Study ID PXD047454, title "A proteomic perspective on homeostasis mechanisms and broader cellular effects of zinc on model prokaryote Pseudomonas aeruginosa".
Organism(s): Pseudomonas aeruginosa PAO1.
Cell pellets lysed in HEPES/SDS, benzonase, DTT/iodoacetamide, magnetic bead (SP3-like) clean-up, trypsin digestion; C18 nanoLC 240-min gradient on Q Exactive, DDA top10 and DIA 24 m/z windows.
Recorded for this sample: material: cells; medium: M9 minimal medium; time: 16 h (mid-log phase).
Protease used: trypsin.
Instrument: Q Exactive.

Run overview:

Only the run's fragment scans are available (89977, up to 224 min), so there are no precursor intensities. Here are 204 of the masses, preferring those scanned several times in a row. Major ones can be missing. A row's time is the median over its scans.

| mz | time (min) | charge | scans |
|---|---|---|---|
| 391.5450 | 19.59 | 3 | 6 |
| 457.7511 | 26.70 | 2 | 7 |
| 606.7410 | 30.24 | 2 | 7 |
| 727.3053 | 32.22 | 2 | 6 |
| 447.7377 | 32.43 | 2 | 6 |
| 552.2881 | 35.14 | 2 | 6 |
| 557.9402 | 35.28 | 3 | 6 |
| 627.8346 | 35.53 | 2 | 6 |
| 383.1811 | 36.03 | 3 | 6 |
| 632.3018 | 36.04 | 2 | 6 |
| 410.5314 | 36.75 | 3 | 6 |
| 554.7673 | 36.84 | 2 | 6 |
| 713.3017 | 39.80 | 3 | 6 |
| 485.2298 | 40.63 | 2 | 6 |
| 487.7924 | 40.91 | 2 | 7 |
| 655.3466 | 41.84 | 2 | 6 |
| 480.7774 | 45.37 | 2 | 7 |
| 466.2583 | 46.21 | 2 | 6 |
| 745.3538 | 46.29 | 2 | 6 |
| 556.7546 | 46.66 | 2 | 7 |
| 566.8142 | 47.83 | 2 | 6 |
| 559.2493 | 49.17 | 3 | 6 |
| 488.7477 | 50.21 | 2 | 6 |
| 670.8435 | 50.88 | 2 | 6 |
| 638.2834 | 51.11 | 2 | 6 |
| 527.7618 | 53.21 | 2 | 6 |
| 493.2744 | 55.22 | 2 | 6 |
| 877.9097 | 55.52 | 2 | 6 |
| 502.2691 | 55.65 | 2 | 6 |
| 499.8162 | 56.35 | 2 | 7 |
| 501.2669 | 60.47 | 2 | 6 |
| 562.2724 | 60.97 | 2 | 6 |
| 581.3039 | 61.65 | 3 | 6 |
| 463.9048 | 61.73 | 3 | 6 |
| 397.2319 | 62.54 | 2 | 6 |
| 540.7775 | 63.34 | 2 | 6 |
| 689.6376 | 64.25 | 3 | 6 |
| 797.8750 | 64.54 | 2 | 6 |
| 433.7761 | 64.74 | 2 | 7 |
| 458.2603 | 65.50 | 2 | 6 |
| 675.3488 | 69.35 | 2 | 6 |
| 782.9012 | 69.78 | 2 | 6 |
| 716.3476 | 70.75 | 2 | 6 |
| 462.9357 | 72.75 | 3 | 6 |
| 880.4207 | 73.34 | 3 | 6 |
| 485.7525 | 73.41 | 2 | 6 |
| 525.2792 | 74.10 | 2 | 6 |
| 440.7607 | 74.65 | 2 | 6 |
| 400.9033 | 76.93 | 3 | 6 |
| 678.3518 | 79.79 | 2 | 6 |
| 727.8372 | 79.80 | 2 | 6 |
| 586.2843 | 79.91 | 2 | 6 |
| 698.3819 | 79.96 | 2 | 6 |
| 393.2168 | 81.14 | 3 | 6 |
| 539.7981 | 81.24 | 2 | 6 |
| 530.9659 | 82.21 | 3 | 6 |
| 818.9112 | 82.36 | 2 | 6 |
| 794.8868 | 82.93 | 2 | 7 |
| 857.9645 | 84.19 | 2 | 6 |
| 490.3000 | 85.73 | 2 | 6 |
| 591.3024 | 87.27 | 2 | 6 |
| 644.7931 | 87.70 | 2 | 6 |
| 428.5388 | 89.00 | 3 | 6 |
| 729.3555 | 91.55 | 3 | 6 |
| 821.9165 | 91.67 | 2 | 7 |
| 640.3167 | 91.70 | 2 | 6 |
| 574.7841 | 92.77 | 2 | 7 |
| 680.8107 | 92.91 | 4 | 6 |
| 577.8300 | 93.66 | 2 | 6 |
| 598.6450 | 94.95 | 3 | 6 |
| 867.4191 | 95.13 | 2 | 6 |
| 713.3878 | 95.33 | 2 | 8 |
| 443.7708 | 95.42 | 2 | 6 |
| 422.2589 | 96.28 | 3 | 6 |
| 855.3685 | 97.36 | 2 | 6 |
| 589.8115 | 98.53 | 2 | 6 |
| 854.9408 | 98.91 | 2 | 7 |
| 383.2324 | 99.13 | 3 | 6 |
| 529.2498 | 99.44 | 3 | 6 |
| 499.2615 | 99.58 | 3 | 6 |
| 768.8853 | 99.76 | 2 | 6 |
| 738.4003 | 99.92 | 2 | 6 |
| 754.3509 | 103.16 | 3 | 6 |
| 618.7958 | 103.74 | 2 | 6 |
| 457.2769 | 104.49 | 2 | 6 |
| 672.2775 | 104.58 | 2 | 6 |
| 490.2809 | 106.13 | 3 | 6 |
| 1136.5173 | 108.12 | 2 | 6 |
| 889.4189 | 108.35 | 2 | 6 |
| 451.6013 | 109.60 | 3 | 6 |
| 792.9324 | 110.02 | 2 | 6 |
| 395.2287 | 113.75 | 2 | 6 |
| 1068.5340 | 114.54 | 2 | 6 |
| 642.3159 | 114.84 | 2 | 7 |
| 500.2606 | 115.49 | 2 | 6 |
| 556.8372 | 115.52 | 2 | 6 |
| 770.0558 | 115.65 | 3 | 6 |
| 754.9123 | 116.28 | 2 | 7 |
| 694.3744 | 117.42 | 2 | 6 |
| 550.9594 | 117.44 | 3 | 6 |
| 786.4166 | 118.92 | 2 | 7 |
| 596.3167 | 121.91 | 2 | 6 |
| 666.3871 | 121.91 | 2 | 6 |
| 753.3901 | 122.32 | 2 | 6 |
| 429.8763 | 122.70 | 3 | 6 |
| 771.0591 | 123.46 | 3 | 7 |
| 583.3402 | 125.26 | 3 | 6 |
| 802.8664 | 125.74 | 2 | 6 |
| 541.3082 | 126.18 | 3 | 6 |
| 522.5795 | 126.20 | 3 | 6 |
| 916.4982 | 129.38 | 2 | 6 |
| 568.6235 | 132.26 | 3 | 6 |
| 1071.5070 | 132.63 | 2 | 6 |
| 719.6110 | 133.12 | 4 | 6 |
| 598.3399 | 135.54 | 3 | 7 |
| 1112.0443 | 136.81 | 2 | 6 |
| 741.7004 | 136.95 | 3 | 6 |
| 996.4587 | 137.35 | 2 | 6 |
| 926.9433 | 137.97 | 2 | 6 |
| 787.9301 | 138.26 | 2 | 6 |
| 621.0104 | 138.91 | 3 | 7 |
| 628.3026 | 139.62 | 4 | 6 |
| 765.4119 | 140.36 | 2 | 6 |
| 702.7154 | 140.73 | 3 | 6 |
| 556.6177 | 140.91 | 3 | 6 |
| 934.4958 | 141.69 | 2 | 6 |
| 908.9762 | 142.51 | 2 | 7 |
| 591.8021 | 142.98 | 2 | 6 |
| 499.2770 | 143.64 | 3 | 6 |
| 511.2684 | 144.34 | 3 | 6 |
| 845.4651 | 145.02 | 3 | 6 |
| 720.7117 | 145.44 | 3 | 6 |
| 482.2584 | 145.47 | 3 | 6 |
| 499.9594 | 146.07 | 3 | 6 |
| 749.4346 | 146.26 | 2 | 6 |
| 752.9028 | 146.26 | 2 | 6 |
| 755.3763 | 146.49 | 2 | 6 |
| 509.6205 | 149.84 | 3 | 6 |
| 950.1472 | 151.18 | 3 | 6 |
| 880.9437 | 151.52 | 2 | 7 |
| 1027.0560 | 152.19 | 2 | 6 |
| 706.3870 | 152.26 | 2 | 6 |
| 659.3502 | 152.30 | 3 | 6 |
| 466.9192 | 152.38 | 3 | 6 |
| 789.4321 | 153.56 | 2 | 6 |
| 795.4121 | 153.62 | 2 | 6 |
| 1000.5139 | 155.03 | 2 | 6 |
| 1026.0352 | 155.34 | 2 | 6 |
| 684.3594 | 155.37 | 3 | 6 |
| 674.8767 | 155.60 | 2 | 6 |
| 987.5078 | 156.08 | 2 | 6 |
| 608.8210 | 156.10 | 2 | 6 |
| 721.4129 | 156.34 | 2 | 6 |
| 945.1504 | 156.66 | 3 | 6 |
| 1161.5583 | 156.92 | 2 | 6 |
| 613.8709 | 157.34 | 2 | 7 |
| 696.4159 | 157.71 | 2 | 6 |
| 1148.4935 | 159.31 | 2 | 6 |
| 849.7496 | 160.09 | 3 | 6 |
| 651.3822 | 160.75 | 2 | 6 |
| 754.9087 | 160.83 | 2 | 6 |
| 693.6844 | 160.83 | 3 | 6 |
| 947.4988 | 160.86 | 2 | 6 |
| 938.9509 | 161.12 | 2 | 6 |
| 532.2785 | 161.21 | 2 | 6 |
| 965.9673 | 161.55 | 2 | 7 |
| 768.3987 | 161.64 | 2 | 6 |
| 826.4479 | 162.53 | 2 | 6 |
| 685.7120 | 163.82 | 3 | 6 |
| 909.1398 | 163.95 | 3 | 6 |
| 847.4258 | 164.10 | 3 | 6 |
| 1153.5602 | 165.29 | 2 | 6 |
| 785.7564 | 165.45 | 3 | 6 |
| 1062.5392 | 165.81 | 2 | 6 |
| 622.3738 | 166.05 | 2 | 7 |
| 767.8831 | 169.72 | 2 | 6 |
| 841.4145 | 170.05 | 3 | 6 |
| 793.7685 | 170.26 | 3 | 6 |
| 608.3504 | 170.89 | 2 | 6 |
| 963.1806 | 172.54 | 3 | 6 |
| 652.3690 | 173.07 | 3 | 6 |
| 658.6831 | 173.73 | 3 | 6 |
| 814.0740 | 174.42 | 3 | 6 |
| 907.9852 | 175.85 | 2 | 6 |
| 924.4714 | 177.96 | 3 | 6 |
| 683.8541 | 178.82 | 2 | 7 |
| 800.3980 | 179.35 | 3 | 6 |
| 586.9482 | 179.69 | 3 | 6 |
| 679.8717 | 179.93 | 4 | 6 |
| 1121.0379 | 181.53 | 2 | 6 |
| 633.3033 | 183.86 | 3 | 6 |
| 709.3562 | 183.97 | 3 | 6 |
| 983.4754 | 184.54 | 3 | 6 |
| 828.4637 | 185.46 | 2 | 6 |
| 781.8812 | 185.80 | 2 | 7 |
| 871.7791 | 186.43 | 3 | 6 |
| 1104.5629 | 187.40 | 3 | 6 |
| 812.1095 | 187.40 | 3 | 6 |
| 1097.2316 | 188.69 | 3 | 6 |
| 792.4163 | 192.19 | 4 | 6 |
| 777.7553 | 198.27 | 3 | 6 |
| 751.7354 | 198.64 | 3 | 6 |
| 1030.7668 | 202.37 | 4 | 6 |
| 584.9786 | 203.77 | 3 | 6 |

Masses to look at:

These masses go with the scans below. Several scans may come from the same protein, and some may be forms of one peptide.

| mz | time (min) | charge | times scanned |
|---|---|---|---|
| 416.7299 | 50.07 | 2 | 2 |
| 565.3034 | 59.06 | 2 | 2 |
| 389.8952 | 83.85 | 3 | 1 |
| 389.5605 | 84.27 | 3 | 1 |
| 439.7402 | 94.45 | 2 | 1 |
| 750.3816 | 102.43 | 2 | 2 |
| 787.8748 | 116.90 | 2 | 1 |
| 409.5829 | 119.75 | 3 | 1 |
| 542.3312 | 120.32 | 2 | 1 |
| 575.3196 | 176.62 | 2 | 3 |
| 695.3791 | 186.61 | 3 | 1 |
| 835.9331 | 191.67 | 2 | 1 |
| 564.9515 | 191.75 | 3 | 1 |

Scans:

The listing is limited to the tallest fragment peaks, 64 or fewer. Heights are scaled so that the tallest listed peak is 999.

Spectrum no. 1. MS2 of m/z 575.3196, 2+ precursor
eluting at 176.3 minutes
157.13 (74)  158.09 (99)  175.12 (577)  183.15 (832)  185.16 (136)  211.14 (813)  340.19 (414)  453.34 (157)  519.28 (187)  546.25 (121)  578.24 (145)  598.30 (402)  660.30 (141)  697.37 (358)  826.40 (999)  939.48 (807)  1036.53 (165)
Assignments: 175.12: y1; 598.30: y4; 697.37: y5; 826.40: y6; 939.48: y7; 1036.53: y8; 211.14: b2; 158.09: y1-NH3; 340.19: y5-H2O²⁺; 183.15: a2
Peptide: LPLEVFFER - very high

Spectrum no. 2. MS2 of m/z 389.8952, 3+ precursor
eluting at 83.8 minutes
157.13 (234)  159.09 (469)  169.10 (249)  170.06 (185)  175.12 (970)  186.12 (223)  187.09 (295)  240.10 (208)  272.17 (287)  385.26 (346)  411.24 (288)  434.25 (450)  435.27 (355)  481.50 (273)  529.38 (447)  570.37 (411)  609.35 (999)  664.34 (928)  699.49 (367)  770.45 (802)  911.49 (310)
Assignments: 175.12: y1; 385.26: y3; 570.37: y5; 770.45: y7; 434.25: y8²⁺; 272.17: a2; 169.10: int. PA; 186.12: int. GK; 159.09: imm W
Peptide: LWPAEGKPLR at M+1 - very high

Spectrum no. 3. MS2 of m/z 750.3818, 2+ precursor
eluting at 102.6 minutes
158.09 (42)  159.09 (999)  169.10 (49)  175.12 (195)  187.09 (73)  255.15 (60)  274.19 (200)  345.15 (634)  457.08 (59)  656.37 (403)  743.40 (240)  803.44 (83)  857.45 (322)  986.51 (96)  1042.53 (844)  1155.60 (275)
Assignments: 175.12: y1; 274.19: y2; 656.37: y6; 743.40: y7; 857.45: y8; 1042.53: y10; 1155.60: y11; 345.15: b3; 158.09: y1-NH3; 159.09: imm W
Peptide: TGWIGQNSPGVEVR - very high

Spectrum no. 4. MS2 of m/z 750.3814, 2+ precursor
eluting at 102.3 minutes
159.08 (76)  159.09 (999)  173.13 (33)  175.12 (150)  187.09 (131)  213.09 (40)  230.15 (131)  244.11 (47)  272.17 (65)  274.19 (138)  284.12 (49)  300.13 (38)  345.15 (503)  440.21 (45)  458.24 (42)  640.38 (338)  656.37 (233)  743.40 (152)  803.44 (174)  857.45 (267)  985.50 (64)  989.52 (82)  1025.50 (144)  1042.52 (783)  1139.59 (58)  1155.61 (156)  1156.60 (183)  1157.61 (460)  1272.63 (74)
Same precursor as scan 3 and at about the same time. The peaks in common include scan 3's b3, y1, y2, y6, y7, y8, y10 and y11.
Assignments: 175.12: y1; 274.19: y2; 656.37: y6; 743.40: y7; 857.45: y8; 985.50: y9; 1042.52: y10; 1155.61: y11; 159.08: b2; 345.15: b3; 458.24: b4; 1025.50: y10-NH3; 244.11: int. GW; 159.09: imm W; 1156.60: y11 13C
Peptide: TGWIGQNSPGVEVR - very high

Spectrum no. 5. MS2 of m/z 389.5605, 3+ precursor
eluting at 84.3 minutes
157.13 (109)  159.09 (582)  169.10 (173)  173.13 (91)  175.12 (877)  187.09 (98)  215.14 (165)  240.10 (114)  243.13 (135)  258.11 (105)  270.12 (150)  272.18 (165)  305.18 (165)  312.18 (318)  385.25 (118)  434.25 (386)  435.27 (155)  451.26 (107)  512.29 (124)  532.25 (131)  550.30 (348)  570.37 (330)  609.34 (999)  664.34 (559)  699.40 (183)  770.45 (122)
Assignments: 175.12: y1; 385.25: y3; 570.37: y5; 699.40: y6; 770.45: y7; 434.25: y8²⁺; 272.18: a2; 169.10: int. PA; 240.10: int. AEG-H2O; 258.11: int. AEG; 159.09: imm W
Peptide: LWPAEGKPLR - very high

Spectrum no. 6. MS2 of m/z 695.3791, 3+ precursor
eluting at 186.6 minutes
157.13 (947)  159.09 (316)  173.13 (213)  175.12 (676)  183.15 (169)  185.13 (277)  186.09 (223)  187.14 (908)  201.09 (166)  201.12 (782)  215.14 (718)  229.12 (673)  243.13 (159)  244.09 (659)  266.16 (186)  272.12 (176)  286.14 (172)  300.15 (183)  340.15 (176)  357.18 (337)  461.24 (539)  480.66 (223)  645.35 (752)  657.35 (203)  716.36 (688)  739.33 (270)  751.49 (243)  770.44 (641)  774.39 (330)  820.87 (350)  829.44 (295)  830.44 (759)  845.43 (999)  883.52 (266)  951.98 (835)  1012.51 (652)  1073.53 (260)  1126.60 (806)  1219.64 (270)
Assignments: 461.24: y4; 645.35: y6; 774.39: y7; 845.43: y8; 1073.53: y10; 185.13: b2; 657.35: b6; 770.44: b7; 883.52: b8; 1126.60: b10; 157.13: a2; 272.12: int. AEA; 300.15: int. DIA; 357.18: int. DQL
Peptide: ALTKDQLIQDIAEAIDAQK - very high

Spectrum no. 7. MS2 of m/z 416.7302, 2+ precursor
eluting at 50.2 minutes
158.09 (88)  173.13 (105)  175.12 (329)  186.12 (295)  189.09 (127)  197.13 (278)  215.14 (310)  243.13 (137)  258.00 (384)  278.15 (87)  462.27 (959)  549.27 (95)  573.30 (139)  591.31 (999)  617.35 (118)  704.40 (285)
Assignments: 175.12: y1; 462.27: y4; 591.31: y5; 704.40: y6; 158.09: y1-NH3; 573.30: y5-H2O; 215.14: int. LE-CO; 243.13: int. LE
Peptide: GALESSLR - high

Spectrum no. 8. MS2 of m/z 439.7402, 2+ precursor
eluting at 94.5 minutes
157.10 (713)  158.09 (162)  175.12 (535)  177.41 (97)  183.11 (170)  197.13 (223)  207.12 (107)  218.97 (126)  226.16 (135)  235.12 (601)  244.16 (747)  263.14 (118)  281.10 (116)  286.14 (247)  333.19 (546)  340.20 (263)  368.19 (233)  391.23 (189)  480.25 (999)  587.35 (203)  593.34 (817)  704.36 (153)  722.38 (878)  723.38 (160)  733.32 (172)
Assignments: 175.12: y1; 333.19: y3; 480.25: y4; 593.34: y5; 722.38: y6; 157.10: b2; 286.14: b3; 704.36: b7; 158.09: y1-NH3
Peptide: GVELFGTR - very high

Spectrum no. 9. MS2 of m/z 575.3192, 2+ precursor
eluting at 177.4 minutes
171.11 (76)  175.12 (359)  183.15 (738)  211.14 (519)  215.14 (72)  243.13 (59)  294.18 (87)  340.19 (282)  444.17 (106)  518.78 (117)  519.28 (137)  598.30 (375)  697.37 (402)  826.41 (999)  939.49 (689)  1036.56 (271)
The same precursor as scan 1. Shared peaks include that scan's b2, y1, y4, y5, y6, y7 and y8.
Assignments: 175.12: y1; 598.30: y4; 697.37: y5; 826.41: y6; 939.49: y7; 1036.56: y8; 518.78: y8²⁺; 211.14: b2; 183.15: a2; 215.14: int. LE-CO; 243.13: int. LE; 340.19: int. PLE; 519.28: y8²⁺ 13C
Peptide: LPLEVFFER - very high

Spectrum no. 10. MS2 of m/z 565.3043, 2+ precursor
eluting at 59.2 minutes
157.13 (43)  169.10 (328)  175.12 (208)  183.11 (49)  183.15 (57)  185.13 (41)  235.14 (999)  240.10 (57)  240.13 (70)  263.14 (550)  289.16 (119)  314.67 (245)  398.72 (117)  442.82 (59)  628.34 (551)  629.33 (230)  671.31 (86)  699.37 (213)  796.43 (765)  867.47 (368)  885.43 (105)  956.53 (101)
Assignments: 175.12: y1; 289.16: y2; 628.34: y5; 314.67: y5²⁺; 699.37: y6; 796.43: y7; 398.72: y7²⁺; 867.47: y8; 263.14: b2; 235.14: a2; 169.10: int. AP; 240.13: int. APA
Peptide: YVAPAPIENR - very high

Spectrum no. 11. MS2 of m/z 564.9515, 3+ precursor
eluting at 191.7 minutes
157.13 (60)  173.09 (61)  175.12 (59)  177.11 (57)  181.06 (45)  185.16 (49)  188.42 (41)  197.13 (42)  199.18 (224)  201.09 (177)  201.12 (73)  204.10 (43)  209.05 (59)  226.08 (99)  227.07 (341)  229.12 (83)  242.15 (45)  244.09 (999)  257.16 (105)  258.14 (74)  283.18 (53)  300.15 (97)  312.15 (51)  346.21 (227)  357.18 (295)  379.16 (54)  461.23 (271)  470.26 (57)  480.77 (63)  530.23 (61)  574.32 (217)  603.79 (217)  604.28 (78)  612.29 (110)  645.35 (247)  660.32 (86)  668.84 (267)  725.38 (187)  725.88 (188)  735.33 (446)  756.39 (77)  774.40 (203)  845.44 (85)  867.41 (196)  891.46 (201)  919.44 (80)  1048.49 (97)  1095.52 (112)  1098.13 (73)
Against scan 6, the neutral mass is about 391.28 Da lighter. Recurring here: scan 6's y4, y6, y7 and y8. Shifted by that mass: that scan's b10 to 735.33 (b6 here).
Assignments: 346.21: y3; 461.23: y4; 574.32: y5; 645.35: y6; 774.40: y7; 845.44: y8; 1095.52: y10; 612.29: y11²⁺; 668.84: y12²⁺; 725.38: y13²⁺; 244.09: b2; 357.18: b3; 470.26: b4; 735.33: b6; 919.44: b8; 1048.49: b9; 257.16: y2-H2O; 258.14: y2-NH3; 756.39: y7-H2O; 603.79: y11-NH3²⁺; 226.08: b2-H2O; 227.07: b2-NH3; 891.46: a8; 173.09: int. AE-CO; 201.09: int. AE; 201.12: int. ID-CO; 229.12: int. ID; 242.15: int. QL; 300.15: int. AID; 379.16: int. IQD[Cation:Na]; 725.88: y13²⁺ 13C
Peptide: DQLIQDIAEAIDAQK and a sodium ion in place of a proton (+21.982 Da), position not fixed by the fragments - high

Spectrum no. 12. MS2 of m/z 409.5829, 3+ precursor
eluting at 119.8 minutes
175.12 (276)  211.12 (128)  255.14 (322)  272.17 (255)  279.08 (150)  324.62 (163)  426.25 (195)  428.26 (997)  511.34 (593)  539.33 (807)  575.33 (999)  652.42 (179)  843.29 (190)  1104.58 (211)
Assignments: 175.12: y1; 272.17: y2; 428.26: y4; 575.33: y5; 426.25: b4; 539.33: b5; 652.42: b6; 255.14: y2-NH3; 211.12: b2-NH3; 511.34: a5
Peptide: ARPTLLFGVPR - very high

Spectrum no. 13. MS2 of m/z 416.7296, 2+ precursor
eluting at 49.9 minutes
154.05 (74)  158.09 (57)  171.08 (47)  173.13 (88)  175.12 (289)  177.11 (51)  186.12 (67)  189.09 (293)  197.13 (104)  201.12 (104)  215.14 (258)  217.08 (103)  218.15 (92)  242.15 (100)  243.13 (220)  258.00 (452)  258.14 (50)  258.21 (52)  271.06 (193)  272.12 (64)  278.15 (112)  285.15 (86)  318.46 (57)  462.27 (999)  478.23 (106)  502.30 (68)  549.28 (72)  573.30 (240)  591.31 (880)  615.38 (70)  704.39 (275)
Same precursor as scan 7 and at about the same time. Shared peaks include that scan's y1, y4, y5 and y6.
Assignments: 175.12: y1; 462.27: y4; 591.31: y5; 704.39: y6; 242.15: b3; 158.09: y1-NH3; 573.30: y5-H2O; 173.13: int. SL-CO; 189.09: int. ES-CO; 201.12: int. SL; 215.14: int. LE-CO; 217.08: int. ES; 243.13: int. LE
Peptide: GALESSLR - high

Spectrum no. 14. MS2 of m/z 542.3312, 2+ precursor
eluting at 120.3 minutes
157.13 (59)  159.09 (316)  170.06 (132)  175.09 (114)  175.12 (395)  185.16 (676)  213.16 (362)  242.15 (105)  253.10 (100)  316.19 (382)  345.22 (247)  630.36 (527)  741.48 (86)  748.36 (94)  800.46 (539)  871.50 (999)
Assignments: 175.12: y1; 345.22: y3; 630.36: y6; 800.46: y8; 871.50: y9; 213.16: b2; 185.16: a2; 242.15: int. LAG
Peptide: VLAGLGLDAVR - very high

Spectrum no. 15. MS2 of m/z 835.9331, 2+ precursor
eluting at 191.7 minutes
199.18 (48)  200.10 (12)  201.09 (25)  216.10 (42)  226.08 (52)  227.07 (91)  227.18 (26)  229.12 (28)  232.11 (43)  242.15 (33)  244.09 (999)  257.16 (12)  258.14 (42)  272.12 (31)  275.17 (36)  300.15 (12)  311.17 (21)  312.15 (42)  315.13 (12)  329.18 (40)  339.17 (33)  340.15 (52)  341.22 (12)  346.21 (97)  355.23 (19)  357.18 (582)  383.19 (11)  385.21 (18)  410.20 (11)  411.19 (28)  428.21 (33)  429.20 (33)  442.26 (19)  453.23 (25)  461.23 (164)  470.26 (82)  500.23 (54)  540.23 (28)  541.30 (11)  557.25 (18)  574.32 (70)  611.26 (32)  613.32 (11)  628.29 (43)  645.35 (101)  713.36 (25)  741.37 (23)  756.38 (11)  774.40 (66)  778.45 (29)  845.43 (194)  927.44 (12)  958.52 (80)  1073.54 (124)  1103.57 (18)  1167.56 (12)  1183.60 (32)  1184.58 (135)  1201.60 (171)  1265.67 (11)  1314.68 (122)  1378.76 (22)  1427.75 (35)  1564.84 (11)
Compared with scan 11, this peptide measures about 21.98 Da lighter. Recurring here: scan 11's b3, b4, y3, y4, y5, y6, y7 and y8. Moved by the same mass: that scan's y10 to 1073.54.
Assignments: 275.17: y2; 346.21: y3; 461.23: y4; 574.32: y5; 645.35: y6; 774.40: y7; 845.43: y8; 958.52: y9; 1073.54: y10; 1201.60: y11; 1314.68: y12; 1427.75: y13; 244.09: b2; 357.18: b3; 470.26: b4; 257.16: y2-H2O; 258.14: y2-NH3; 756.38: y7-H2O; 1183.60: y11-H2O; 1184.58: y11-NH3; 226.08: b2-H2O; 227.07: b2-NH3; 339.17: b3-H2O; 340.15: b3-NH3; 453.23: b4-NH3; 216.10: a2; 329.18: a3; 442.26: a4; 199.18: int. LI-CO; 200.10: int. AQ; 201.09: int. AE; 227.18: int. LI; 229.12: int. DI; 242.15: int. QL; 272.12: int. AEA; 300.15: int. DIA; 315.13: int. DAQ; 355.23: int. QLI; 385.21: int. IAEA; 428.21: int. QDIA; 429.20: int. DIAE
Peptide: DQLIQDIAEAIDAQK - very high

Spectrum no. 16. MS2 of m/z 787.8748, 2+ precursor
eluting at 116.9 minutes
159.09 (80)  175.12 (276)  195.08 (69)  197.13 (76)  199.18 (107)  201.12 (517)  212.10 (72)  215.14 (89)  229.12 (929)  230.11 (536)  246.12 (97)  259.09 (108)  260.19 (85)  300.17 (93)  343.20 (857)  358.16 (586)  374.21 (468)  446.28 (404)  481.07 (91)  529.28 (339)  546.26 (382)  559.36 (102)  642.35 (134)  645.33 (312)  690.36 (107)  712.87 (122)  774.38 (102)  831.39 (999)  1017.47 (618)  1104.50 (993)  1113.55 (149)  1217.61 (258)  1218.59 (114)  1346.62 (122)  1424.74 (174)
Assignments: 175.12: y1; 374.21: y3; 546.26: y5; 645.33: y6; 774.38: y7; 831.39: y8; 1017.47: y9; 1104.50: y10; 1346.62: y12; 229.12: b2; 358.16: b3; 201.12: a2; 259.09: int. EE; 159.09: imm W
Peptide: VEELSWGEVGDQAR - very high

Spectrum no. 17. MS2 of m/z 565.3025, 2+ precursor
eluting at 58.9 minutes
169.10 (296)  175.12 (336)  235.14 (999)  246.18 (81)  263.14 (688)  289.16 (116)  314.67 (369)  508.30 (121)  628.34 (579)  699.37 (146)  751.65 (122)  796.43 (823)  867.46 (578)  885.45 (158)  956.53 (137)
The same precursor as scan 10 and at about the same time. Recurring here: scan 10's b2, y1, y2, y5, y5²⁺, y6, y7 and y8.
Assignments: 175.12: y1; 289.16: y2; 628.34: y5; 314.67: y5²⁺; 699.37: y6; 796.43: y7; 867.46: y8; 263.14: b2; 235.14: a2; 169.10: int. AP
Peptide: YVAPAPIENR - very high

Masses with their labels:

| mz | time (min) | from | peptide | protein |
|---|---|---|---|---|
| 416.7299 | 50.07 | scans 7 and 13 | GALESSLR | Probable AMP-binding enzyme (Q9I3A5) |
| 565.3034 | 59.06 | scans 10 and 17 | YVAPAPIENR | Probable AMP-binding enzyme (Q9I3A5) |
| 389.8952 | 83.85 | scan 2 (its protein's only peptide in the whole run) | LWPAEGKPLR at M+1 | DUF306 domain-containing protein (Q9I532) (rests on one peptide) |
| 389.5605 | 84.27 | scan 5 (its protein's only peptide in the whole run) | LWPAEGKPLR | DUF306 domain-containing protein (Q9I532) (rests on one peptide) |
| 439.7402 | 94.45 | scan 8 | GVELFGTR | Probable AMP-binding enzyme (Q9I3A5) |
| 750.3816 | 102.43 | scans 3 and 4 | TGWIGQNSPGVEVR | Probable AMP-binding enzyme (Q9I3A5) |
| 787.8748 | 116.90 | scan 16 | VEELSWGEVGDQAR | Probable AMP-binding enzyme (Q9I3A5) |
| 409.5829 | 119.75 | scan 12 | ARPTLLFGVPR | Probable AMP-binding enzyme (Q9I3A5) |
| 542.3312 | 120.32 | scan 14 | VLAGLGLDAVR | Probable AMP-binding enzyme (Q9I3A5) |
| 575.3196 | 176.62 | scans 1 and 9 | LPLEVFFER | Probable AMP-binding enzyme (Q9I3A5) |
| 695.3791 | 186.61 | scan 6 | ALTKDQLIQDIAEAIDAQK | Probable DNA binding protein (Q9HX76) |
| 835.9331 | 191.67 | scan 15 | DQLIQDIAEAIDAQK | Probable DNA binding protein (Q9HX76) |
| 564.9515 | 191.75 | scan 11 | DQLIQDIAEAIDAQK plus a sodium ion in place of a proton (+21.982 Da), site not determined | Probable DNA binding protein (Q9HX76) |

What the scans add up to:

- Scans 1, 3, 4, 7, 8, 9, 10, 12, 13, 14, 16 and 17: 8 peptides of Probable AMP-binding enzyme (PA1617, Q9I3A5). These scans cover residues 7-15, 34-47, 198-205, 252-262, 297-307, 354-367, 433-442 and 482-489 of its 555 residues.
- Scans 6, 11 and 15: 2 peptides of Probable DNA binding protein (PA3940, Q9HX76). These scans cover residues 2-20 of its 93 residues.